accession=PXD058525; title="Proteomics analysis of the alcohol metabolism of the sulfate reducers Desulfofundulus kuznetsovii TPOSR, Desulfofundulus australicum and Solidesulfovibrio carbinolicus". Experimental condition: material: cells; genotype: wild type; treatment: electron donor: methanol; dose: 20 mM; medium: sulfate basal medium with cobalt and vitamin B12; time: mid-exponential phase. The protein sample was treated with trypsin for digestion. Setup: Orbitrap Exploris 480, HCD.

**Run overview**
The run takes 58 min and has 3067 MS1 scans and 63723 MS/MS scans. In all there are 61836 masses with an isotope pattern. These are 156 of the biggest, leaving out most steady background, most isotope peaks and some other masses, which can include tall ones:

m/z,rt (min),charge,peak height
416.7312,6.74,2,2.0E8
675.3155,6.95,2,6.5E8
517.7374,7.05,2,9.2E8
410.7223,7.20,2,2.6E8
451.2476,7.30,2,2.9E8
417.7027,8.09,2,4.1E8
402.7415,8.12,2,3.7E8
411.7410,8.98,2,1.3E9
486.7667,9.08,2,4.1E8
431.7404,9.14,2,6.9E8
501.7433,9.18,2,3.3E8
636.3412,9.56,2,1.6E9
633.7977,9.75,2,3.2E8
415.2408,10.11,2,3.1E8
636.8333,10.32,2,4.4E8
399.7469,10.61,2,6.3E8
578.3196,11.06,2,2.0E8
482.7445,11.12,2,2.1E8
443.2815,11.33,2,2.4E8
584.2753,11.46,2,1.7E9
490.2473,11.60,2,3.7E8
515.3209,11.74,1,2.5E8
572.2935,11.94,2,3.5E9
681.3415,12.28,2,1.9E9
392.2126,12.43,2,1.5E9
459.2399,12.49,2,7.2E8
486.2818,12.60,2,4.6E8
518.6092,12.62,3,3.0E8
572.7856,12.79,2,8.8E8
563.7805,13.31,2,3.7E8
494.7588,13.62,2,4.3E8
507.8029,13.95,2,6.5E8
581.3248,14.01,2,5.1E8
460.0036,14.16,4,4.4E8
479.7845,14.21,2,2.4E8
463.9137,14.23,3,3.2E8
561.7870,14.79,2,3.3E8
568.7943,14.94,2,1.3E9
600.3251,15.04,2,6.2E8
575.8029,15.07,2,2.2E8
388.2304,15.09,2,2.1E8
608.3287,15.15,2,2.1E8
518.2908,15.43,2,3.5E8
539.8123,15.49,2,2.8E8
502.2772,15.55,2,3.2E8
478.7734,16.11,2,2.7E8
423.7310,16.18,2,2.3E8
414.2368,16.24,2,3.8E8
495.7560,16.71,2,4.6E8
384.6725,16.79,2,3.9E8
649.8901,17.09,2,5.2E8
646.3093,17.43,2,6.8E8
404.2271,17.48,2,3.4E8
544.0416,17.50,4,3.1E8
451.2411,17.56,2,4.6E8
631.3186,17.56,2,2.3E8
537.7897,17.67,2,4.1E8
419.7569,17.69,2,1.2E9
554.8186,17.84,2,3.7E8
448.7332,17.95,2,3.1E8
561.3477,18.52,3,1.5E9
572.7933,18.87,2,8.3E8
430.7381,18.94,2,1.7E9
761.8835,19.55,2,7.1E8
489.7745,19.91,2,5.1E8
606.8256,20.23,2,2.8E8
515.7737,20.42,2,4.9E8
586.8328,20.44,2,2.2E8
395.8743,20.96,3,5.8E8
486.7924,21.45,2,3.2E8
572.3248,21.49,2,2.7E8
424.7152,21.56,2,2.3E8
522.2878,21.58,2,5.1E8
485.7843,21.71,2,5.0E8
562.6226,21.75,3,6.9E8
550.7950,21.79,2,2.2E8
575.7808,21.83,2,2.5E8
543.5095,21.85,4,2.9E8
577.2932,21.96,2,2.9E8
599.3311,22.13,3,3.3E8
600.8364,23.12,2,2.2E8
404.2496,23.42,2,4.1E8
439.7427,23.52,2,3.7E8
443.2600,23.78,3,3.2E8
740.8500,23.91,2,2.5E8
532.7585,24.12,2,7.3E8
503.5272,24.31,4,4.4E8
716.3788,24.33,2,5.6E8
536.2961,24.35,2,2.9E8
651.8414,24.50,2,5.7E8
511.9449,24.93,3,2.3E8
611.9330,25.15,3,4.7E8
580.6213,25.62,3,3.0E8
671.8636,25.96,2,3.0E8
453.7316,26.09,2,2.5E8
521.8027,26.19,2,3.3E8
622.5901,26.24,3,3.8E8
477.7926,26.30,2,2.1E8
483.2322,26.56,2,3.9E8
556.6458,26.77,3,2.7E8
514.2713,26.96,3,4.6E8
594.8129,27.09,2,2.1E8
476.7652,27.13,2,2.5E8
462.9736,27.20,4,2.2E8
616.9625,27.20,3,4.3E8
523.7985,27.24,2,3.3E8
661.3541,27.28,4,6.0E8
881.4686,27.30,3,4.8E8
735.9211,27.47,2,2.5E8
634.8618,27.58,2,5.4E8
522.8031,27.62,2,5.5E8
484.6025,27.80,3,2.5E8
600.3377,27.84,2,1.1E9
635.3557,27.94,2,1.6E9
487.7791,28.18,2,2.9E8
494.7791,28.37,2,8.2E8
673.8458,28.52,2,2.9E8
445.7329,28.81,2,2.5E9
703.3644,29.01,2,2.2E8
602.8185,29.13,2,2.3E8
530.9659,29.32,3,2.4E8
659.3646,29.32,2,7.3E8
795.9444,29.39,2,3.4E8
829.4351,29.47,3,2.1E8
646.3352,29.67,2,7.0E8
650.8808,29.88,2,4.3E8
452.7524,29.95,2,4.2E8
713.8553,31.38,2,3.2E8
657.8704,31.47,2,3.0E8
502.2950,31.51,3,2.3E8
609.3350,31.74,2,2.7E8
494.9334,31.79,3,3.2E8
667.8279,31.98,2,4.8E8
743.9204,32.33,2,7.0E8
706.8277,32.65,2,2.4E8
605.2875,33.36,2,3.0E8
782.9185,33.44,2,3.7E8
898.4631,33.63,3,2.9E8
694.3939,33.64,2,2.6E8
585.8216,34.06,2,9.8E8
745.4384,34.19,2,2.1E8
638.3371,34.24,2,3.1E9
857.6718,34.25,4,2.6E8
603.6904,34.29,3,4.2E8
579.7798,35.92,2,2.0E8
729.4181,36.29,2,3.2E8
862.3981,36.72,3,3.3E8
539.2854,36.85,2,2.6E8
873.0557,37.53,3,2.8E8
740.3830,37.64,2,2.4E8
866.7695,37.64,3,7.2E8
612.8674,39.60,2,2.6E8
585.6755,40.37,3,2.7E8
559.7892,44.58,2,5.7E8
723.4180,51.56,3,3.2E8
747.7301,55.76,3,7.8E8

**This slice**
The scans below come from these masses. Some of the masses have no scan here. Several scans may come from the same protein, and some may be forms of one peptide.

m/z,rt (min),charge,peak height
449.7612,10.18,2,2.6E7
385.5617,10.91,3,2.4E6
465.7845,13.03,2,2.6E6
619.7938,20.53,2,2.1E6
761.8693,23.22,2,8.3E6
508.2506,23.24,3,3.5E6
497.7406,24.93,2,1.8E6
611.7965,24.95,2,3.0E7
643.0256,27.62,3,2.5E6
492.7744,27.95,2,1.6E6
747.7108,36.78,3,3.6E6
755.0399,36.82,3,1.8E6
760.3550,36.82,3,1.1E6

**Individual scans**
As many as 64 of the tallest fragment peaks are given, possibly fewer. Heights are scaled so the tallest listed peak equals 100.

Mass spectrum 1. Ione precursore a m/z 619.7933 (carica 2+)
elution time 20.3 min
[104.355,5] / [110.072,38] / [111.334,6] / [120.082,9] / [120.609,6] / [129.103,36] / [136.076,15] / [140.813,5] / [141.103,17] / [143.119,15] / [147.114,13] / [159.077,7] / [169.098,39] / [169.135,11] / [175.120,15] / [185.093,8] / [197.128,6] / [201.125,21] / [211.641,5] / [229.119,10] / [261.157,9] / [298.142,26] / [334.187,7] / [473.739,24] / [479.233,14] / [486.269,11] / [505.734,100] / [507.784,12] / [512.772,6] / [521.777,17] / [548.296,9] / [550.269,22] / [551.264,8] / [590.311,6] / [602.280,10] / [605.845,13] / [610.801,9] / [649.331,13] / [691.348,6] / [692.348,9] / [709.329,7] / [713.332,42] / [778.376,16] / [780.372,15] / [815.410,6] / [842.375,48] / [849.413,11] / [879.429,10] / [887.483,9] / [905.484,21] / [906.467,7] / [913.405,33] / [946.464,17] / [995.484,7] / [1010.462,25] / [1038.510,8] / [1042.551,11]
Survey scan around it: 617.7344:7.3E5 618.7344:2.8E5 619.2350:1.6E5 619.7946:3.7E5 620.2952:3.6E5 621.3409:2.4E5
Explained peaks: 147.114 = y1, 261.157 = y3, 479.233 = y5, 550.269 = y6, 713.332 = y7, 842.375 = y8, 913.405 = y9, 1010.462 = y10, 505.734 = y10++, 229.119 = b2, 129.103 = y1-H2O, 486.269 = y6-CH4SO, 649.331 = y7-CH4SO, 778.376 = y8-CH4SO, 849.413 = y9-CH4SO, 946.464 = y10-CH4SO, 473.739 = y10-CH4SO++, 201.125 = a2, 298.142 = internal PAE, 136.076 = imm Y
Sequence: IDPAEYAAM[+15.9949]GGK
Estimated confidence: 0.99

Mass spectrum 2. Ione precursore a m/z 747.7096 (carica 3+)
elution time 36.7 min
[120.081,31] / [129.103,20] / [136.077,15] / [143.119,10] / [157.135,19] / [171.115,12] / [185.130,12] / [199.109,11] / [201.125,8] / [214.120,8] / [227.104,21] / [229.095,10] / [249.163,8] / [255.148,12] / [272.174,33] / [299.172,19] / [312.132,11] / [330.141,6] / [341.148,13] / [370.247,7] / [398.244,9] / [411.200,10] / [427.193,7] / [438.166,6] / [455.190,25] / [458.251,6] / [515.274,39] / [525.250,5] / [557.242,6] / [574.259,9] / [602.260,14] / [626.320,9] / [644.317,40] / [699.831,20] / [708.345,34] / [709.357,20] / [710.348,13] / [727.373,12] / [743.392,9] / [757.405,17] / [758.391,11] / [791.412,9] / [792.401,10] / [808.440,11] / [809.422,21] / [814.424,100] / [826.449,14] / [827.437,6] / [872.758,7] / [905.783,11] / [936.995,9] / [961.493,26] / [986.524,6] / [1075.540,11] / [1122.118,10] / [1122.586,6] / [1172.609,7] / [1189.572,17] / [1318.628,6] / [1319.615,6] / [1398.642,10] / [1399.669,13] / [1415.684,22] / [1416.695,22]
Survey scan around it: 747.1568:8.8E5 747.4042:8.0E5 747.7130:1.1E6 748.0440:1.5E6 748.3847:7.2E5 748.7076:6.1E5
Explained peaks: 272.174 = y2, 458.251 = y3, 515.274 = y4, 644.317 = y5, 757.405 = y6, 814.424 = y7, 961.493 = y8, 1075.540 = y9, 1189.572 = y10, 1318.628 = y11, 1415.684 = y12, 708.345 = y12++, 185.130 = b2, 299.172 = b3, 398.244 = b4, 626.320 = b6, 727.373 = b7, 826.449 = b8, 255.148 = y2-NH3, 1398.642 = y12-NH3, 699.831 = y12-NH3++, 709.357 = b7-H2O, 710.348 = b7-NH3, 808.440 = b8-H2O, 809.422 = b8-NH3, 157.135 = a2, 370.247 = a4, 143.119 = internal GL-CO, 171.115 = internal GL, 199.109 = internal PE-CO, 201.125 = internal TV, 214.120 = internal NV, 227.104 = internal PE, 229.095 = internal NN, 312.132 = internal NNT-H2O, 330.141 = internal NNT, 341.148 = internal PEN, 455.190 = internal PENN, 602.260 = internal PENNF, 120.081 = imm F, 1416.695 = y12 isotope
Sequence: ALNVNNTVPENNFGLEGWPR
Estimated confidence: 0.99

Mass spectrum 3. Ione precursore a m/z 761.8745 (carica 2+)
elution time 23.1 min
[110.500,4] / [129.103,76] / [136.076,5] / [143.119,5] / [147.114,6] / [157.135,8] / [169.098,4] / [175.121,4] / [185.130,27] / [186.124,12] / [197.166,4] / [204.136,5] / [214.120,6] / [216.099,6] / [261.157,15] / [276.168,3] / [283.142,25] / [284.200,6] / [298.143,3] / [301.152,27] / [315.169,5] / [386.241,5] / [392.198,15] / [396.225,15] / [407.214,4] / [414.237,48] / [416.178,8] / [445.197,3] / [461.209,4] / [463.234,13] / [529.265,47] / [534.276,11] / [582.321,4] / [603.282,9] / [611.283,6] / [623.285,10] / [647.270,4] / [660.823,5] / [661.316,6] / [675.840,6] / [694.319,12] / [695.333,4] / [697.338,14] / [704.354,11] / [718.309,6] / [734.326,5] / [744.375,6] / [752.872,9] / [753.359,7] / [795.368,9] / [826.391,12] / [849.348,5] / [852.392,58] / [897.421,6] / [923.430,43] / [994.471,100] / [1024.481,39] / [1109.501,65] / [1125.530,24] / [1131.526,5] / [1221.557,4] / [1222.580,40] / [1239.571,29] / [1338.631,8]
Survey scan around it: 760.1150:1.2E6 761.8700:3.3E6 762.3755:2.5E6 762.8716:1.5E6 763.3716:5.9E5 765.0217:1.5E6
Explained peaks: 147.114 = y1, 204.136 = y2, 261.157 = y3, 392.198 = y4, 463.234 = y5, 534.276 = y6, 697.338 = y7, 897.421 = y9, 994.471 = y10, 1109.501 = y11, 1222.580 = y12, 675.840 = y13++, 704.354 = y14++, 301.152 = b3, 414.237 = b4, 529.265 = b5, 826.391 = b8, 1131.526 = b11, 129.103 = y1-H2O, 186.124 = y2-H2O, 603.282 = y12-NH3++, 283.142 = b3-H2O, 396.225 = b4-H2O, 623.285 = b12-NH3++, 386.241 = a4, 752.872 = prec-H2O++, 753.359 = prec-NH3++, 169.098 = internal PA, 298.143 = internal PAE, 461.209 = internal PAEY, 136.076 = imm Y
Sequence: DGKIDPAEYAAMGGK
Estimated confidence: 0.90

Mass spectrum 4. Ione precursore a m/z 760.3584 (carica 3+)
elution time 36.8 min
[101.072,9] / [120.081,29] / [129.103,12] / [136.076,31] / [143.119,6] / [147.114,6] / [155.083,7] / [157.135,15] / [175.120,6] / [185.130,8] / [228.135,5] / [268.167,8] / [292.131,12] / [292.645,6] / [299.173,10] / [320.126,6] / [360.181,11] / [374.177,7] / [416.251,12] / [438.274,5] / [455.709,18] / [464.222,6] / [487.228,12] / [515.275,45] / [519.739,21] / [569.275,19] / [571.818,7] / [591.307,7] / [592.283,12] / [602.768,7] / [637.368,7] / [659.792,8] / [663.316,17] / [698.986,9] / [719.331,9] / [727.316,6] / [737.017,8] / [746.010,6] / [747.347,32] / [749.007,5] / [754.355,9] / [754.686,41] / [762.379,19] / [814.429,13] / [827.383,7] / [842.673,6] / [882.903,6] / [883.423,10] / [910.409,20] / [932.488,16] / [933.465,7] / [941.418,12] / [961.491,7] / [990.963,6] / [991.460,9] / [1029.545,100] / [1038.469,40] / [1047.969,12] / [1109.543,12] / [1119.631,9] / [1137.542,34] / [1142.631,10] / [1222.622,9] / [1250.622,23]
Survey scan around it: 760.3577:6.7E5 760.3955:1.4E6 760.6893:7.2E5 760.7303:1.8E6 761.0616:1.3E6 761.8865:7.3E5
Explained peaks: 175.120 = y1, 515.275 = y4, 814.429 = y7, 961.491 = y8, 727.316 = y12++, 827.383 = y14++, 941.418 = y16++, 990.963 = y17++, 1047.969 = y18++, 698.986 = y18+++, 185.130 = b2, 299.173 = b3, 157.135 = a2, 754.355 = prec-H2O+++, 754.686 = prec-NH3+++, 120.081 = imm F, 991.460 = y17++ isotope
Sequence: ALNVNNTVPENNFGLEGWPR, carrying a calcium ion in place of two protons (+37.947 Da) at an undetermined site
Estimated confidence: 0.40

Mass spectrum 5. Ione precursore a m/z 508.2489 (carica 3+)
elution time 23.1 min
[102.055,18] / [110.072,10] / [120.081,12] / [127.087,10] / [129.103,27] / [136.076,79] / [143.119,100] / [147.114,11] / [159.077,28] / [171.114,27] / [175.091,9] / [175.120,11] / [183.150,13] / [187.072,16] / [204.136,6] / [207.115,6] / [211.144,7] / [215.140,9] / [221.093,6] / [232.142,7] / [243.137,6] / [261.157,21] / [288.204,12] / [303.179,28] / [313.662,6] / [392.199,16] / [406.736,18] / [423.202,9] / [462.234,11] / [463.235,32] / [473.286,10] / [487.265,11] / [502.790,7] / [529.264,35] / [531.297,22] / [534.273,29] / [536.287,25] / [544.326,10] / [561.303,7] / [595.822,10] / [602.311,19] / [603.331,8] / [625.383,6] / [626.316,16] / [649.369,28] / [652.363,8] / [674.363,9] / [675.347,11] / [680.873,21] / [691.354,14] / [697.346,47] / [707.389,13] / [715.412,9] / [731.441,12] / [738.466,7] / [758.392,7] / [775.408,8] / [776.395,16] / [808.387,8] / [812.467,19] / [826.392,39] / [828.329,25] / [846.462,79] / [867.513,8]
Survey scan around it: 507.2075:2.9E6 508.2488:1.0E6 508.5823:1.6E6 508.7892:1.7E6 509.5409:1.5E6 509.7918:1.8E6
Same neutral mass as scan 3, at another charge and at about the same time. Shared peaks include that scan's b5, b8, y1, y2, y3, y4, y5 and y6.
Explained peaks: 147.114 = y1, 204.136 = y2, 261.157 = y3, 392.199 = y4, 463.235 = y5, 534.273 = y6, 529.264 = b5, 626.316 = b6, 313.662 = b6++, 826.392 = b8, 129.103 = y1-H2O, 808.387 = b8-H2O, 102.055 = imm E, 136.076 = imm Y
Sequence: DGKIDPAEYAAMGGK
Estimated confidence: 0.99
Apparently also in the isolation window: HADVLLVTGTVNQR [z=3] - 175.120 = y1, 303.179 = y2, 423.202 = b4, 536.287 = b5, 649.369 = b6, 674.363 = y6, 775.408 = y7

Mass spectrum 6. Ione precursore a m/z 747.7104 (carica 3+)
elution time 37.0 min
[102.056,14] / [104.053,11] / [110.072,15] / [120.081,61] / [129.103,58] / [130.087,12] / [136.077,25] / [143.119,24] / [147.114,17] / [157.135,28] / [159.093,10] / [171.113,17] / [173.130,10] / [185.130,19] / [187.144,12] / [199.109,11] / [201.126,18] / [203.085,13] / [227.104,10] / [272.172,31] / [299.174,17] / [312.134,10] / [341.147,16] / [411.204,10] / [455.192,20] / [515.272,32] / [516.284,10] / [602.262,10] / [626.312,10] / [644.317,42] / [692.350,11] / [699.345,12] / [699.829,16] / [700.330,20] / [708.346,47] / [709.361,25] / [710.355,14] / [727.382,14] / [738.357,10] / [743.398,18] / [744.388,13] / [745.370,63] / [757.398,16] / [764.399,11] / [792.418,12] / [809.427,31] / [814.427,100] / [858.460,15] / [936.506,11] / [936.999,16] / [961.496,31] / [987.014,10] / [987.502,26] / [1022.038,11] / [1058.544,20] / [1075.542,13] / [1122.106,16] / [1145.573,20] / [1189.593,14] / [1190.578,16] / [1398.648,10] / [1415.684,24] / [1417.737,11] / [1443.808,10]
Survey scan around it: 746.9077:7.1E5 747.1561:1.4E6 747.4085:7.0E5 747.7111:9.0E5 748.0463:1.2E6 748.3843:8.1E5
The same precursor as scan 2 and at about the same time. Recurring here: scan 2's y5, y6, y7, y8, y9, y10, y12 and y12++.
Explained peaks: 272.172 = y2, 515.272 = y4, 644.317 = y5, 757.398 = y6, 814.427 = y7, 961.496 = y8, 1075.542 = y9, 1189.593 = y10, 1415.684 = y12, 708.346 = y12++, 185.130 = b2, 299.174 = b3, 727.382 = b7, 626.312 = y5-H2O, 1398.648 = y12-NH3, 699.345 = y12-H2O++, 699.829 = y12-NH3++, 709.361 = b7-H2O, 710.355 = b7-NH3, 809.427 = b8-NH3, 157.135 = a2, 143.119 = internal GL-CO, 171.113 = internal GL, 173.130 = internal TV-CO, 199.109 = internal PE-CO, 201.126 = internal TV, 227.104 = internal PE, 341.147 = internal PEN, 455.192 = internal PENN, 602.262 = internal PENNF, 102.056 = imm E, 120.081 = imm F, 159.093 = imm W, 700.330 = y12-NH3++ isotope
Sequence: ALNVNNTVPENNFGLEGWPR
Estimated confidence: 0.99

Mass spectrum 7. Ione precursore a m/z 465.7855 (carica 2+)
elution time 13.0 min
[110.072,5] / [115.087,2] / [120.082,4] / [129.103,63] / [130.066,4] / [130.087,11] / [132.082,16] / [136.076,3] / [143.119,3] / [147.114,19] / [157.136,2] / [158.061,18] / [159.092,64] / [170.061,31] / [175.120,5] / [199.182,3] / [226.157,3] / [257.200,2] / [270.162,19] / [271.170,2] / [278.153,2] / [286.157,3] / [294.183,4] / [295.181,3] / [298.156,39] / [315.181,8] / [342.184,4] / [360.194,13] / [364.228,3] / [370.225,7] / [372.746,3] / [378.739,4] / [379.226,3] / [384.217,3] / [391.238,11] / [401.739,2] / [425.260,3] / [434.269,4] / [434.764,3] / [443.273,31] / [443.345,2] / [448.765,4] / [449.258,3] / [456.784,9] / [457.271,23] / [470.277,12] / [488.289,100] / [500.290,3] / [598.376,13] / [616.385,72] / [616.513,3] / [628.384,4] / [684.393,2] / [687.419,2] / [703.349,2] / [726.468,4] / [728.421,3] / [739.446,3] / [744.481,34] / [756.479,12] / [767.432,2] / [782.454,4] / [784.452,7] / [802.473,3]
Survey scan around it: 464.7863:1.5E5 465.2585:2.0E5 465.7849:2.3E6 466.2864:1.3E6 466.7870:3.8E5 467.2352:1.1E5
Explained peaks: 147.114 = y1, 294.183 = y2, 391.238 = y3, 488.289 = y4, 616.385 = y5, 744.481 = y6, 372.746 = y6++, 315.181 = b2, 443.273 = b3, 784.452 = b6, 129.103 = y1-H2O, 130.087 = y1-NH3, 470.277 = y4-H2O, 364.228 = y6-NH3++, 298.156 = b2-NH3, 767.432 = b6-NH3, 384.217 = b6-NH3++, 456.784 = prec-H2O++, 457.271 = prec-NH3++, 226.157 = internal KP, 257.200 = internal KK, 342.184 = internal PPF, 120.082 = imm F, 159.092 = imm W
Sequence: WKKPPFK
Estimated confidence: 0.99

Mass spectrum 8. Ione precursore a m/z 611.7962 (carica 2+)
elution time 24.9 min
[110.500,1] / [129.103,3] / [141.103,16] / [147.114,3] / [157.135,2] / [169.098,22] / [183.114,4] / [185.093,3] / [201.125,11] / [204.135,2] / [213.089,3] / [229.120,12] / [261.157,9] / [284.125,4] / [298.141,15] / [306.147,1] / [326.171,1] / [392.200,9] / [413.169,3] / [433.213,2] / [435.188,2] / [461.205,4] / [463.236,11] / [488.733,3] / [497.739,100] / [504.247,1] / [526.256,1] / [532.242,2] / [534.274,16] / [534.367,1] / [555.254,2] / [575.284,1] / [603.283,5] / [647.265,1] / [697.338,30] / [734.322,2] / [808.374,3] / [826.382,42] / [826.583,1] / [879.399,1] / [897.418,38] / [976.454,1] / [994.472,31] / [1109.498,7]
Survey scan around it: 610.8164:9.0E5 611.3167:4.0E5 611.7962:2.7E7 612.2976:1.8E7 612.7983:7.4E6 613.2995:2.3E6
Relative to scan 1, the neutral mass is about 15.99 Da lighter. Recurring here: that scan's b2, y1 and y3. Shifted by that mass: that scan's y5 to 463.236, y6 to 534.274, y7 to 697.338, y8 to 826.382, y9 to 897.418.
Explained peaks: 147.114 = y1, 204.135 = y2, 261.157 = y3, 392.200 = y4, 463.236 = y5, 534.274 = y6, 697.338 = y7, 826.382 = y8, 897.418 = y9, 994.472 = y10, 497.739 = y10++, 1109.498 = y11, 555.254 = y11++, 229.120 = b2, 326.171 = b3, 526.256 = b5, 129.103 = y1-H2O, 808.374 = y8-H2O, 976.454 = y10-H2O, 488.733 = y10-H2O++, 201.125 = a2, 603.283 = prec-NH3++, 141.103 = internal PA-CO, 169.098 = internal PA, 185.093 = internal DP-CO, 213.089 = internal DP, 284.125 = internal DPA, 298.141 = internal PAE, 306.147 = internal YAA, 413.169 = internal DPAE, 435.188 = internal AEYA, 461.205 = internal PAEY, 532.242 = internal PAEYA
Sequence: IDPAEYAAMGGK
Estimated confidence: 0.99

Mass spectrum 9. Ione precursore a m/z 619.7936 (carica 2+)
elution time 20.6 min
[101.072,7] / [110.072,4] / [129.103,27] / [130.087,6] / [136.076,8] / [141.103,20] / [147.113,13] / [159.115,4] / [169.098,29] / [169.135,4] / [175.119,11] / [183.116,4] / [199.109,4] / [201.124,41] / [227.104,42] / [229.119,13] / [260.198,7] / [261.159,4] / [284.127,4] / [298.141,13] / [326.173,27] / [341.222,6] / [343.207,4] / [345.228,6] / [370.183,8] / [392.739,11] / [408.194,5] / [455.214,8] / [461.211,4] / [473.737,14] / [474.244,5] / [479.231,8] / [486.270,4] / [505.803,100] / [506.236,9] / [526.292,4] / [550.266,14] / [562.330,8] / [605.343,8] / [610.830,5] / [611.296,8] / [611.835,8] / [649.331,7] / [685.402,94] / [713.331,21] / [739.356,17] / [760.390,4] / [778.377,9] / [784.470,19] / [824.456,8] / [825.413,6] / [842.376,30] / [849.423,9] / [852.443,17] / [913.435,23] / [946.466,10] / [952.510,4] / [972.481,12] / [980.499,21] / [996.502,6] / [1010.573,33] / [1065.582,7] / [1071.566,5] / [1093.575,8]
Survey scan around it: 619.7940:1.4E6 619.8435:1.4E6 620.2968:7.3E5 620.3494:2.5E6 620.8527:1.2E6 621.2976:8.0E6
Same precursor as scan 1 and at about the same time. Shared peaks include scan 1's b2, y1, y3, y5, y6, y7 and y8.
Explained peaks: 147.113 = y1, 261.159 = y3, 408.194 = y4, 479.231 = y5, 550.266 = y6, 713.331 = y7, 842.376 = y8, 229.119 = b2, 326.173 = b3, 129.103 = y1-H2O, 130.087 = y1-NH3, 486.270 = y6-CH4SO, 649.331 = y7-CH4SO, 778.377 = y8-CH4SO, 946.466 = y10-CH4SO, 201.124 = a2, 284.127 = internal DPA, 298.141 = internal PAE, 136.076 = imm Y
Sequence: IDPAEYAAM[+15.9949]GGK
Estimated confidence: 0.99

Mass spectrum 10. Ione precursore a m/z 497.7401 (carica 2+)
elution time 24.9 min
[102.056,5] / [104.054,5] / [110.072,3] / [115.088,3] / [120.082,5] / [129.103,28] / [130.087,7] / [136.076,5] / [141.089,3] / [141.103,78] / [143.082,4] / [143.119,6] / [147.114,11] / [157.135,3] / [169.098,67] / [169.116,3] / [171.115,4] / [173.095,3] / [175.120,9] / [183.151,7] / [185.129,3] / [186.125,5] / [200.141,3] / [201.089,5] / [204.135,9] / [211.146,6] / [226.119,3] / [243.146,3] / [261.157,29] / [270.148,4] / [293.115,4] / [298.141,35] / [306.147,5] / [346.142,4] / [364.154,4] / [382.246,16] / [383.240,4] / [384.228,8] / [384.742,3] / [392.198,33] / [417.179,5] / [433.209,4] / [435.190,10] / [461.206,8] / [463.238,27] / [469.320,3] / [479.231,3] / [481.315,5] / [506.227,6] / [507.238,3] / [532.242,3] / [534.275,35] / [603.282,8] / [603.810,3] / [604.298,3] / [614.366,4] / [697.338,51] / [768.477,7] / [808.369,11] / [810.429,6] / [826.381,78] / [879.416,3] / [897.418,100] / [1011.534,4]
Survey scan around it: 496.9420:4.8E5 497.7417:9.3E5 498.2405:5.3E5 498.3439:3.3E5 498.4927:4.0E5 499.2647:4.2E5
Relative to scan 8, the neutral mass is about 228.11 Da lighter. The two peak together, so the shorter may have broken off the longer in the ion source. Recurring here: scan 8's y2, y3, y4, y5, y6, y7, y8 and y9. Shifted by that mass: that scan's b5 to 298.141 (b3 here).
Explained peaks: 147.114 = y1, 204.135 = y2, 261.157 = y3, 392.198 = y4, 463.238 = y5, 534.275 = y6, 697.338 = y7, 826.381 = y8, 897.418 = y9, 169.098 = b2, 298.141 = b3, 461.206 = b4, 532.242 = b5, 603.282 = b6, 129.103 = y1-H2O, 130.087 = y1-NH3, 186.125 = y2-H2O, 243.146 = y3-H2O, 808.369 = y8-H2O, 879.416 = y9-H2O, 141.103 = a2, 270.148 = a3, 433.209 = a4, 115.088 = internal AA-CO, 143.082 = internal AA, 173.095 = internal AE-CO, 201.089 = internal AE, 293.115 = internal EY, 306.147 = internal YAA, 346.142 = internal AEY-H2O, 364.154 = internal AEY, 435.190 = internal AEYA, 102.056 = imm E, 104.054 = imm M, 136.076 = imm Y
Sequence: PAEYAAMGGK
Estimated confidence: 0.99

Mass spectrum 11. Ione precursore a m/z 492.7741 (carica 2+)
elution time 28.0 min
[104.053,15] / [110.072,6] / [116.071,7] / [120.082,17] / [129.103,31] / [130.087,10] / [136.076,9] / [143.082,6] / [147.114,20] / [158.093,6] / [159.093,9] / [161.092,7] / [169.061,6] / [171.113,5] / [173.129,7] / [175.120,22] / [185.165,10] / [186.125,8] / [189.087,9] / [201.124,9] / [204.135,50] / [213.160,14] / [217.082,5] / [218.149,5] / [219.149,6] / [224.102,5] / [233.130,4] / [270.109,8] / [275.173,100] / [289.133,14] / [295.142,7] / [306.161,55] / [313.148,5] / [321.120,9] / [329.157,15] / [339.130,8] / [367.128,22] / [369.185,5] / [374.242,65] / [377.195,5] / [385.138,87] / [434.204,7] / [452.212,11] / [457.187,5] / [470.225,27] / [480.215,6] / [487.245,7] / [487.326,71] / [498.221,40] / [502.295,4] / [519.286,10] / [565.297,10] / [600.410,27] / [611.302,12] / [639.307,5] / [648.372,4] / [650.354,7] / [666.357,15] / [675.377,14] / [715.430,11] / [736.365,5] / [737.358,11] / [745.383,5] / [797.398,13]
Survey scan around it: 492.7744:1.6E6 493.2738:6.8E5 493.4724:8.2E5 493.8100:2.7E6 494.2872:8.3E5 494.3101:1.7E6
Explained peaks: 147.114 = y1, 204.135 = y2, 275.173 = y3, 374.242 = y4, 487.326 = y5, 600.410 = y6, 715.430 = y7, 169.061 = b2, 270.109 = b3, 385.138 = b4, 498.221 = b5, 611.302 = b6, 129.103 = y1-H2O, 130.087 = y1-NH3, 186.125 = y2-H2O, 367.128 = b4-H2O, 480.215 = b5-H2O, 470.225 = a5, 171.113 = internal VA, 185.165 = internal LV-CO, 189.087 = internal TD-CO, 213.160 = internal LV, 217.082 = internal TD
Sequence: [-17.0265]-QGTDLLVAGK
Estimated confidence: 0.99

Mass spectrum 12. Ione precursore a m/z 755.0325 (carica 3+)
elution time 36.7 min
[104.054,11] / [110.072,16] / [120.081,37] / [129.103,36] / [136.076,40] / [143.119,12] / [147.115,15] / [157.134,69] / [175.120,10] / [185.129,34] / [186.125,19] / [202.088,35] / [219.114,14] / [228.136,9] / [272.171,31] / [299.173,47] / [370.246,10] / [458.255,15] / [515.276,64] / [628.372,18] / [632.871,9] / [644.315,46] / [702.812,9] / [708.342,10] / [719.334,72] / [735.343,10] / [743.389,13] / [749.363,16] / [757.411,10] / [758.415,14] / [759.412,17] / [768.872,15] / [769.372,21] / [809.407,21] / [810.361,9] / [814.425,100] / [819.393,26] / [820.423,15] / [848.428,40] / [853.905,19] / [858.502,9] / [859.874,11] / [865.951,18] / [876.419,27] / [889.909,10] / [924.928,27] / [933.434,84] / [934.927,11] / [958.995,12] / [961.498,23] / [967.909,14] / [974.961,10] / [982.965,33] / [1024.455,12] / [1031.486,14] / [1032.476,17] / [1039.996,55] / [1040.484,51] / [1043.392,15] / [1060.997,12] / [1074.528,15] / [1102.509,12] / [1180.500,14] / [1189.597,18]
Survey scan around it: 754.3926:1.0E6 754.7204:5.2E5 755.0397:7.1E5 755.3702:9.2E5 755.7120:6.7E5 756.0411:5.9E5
Relative to scan 6, this peptide measures about 21.97 Da heavier. Shared peaks include that scan's b3, y2, y4, y5, y6, y7, y8 and y10. Moved by the same mass, divided by the ion's charge: scan 6's y12++ to 719.334.
Explained peaks: 175.120 = y1, 272.171 = y2, 458.255 = y3, 515.276 = y4, 644.315 = y5, 757.411 = y6, 814.425 = y7, 961.498 = y8, 1189.597 = y10, 719.334 = y12++, 768.872 = y13++, 819.393 = y14++, 876.419 = y15++, 933.434 = y16++, 982.965 = y17++, 1039.996 = y18++, 185.129 = b2, 299.173 = b3, 1074.528 = b10, 924.928 = y16-NH3++, 1031.486 = y18-NH3++, 809.407 = b8-NH3, 157.134 = a2, 749.363 = prec-NH3+++, 228.136 = internal LN, 120.081 = imm F, 769.372 = y13++ isotope
Sequence: ALNVNNTVPENNFGLEGWPR and a sodium ion in place of a proton (+21.982 Da), position not fixed by the fragments
Estimated confidence: 0.90

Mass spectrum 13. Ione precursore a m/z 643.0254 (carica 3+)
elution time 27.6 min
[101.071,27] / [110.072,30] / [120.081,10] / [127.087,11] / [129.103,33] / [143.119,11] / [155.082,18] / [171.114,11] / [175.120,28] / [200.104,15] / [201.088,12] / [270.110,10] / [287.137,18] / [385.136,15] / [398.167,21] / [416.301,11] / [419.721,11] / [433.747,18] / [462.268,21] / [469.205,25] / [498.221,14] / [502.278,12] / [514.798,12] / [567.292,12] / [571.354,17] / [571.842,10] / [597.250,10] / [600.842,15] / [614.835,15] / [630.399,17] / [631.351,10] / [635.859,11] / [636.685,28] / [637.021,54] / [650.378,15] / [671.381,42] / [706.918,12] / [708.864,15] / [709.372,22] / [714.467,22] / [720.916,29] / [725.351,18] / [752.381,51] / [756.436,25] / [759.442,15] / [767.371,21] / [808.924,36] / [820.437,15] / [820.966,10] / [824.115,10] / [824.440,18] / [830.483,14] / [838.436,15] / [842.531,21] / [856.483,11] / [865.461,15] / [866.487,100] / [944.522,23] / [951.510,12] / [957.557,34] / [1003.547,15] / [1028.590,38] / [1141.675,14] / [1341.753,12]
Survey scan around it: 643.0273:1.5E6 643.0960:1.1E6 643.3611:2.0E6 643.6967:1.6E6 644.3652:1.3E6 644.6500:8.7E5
Explained peaks: 175.120 = y1, 630.399 = y6, 759.442 = y7, 830.483 = y8, 944.522 = y9, 600.842 = y12++, 650.378 = y13++, 706.918 = y14++, 820.966 = y16++, 287.137 = b3, 820.437 = b17++, 270.110 = b3-NH3, 385.136 = b4-NH3, 498.221 = b5-NH3, 838.436 = b9-NH3, 101.071 = a1, 637.021 = prec-H2O+++
Sequence: QGTDLLVAGKNAEAATVLR
Estimated confidence: 0.99
Apparently also in the isolation window: QSAQAVAELADQAQVLKR [z=3] - 416.301 = y3, 714.467 = y6, 842.531 = y7, 957.557 = y8, 1028.590 = y9, 1141.675 = y10, 1341.753 = y12

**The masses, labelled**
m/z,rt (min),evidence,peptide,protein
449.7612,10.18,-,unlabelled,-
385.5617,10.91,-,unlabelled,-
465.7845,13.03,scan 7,WKKPPFK,EF-hand domain-containing protein (A0A4P6HNR4)
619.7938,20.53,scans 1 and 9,IDPAEYAAM[+15.9949]GGK,EF-hand domain-containing protein (A0A4P6HNR4)
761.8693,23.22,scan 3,DGKIDPAEYAAMGGK,EF-hand domain-containing protein (A0A4P6HNR4)
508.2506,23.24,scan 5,DGKIDPAEYAAMGGK,EF-hand domain-containing protein (A0A4P6HNR4)
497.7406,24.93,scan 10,PAEYAAMGGK,EF-hand domain-containing protein (A0A4P6HNR4)
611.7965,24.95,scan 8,IDPAEYAAMGGK,EF-hand domain-containing protein (A0A4P6HNR4)
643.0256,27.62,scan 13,QGTDLLVAGKNAEAATVLR,EF-hand domain-containing protein (A0A4P6HNR4)
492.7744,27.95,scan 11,[-17.0265]-QGTDLLVAGK,EF-hand domain-containing protein (A0A4P6HNR4)
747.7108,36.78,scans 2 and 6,ALNVNNTVPENNFGLEGWPR,EF-hand domain-containing protein (A0A4P6HNR4)
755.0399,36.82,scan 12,ALNVNNTVPENNFGLEGWPR with a sodium ion in place of a proton (+21.982 Da); the site is not settled,EF-hand domain-containing protein (A0A4P6HNR4)
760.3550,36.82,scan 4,"ALNVNNTVPENNFGLEGWPR plus a calcium ion in place of two protons (+37.947 Da), site not determined (only a guess)","EF-hand domain-containing protein (A0A4P6HNR4), if the peptide is right"

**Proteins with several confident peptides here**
- Scans 1, 2, 3, 5, 6, 7, 8, 9, 10, 11, 12 and 13: 7 peptides of EF-hand domain-containing protein (C3Y92_17235, A0A4P6HNR4, Solidesulfovibrio carbinolicus). These scans cover residues 38-44, 79-93, 117-135 and 176-195 of its 202 residues. Scan 4 may belong here too.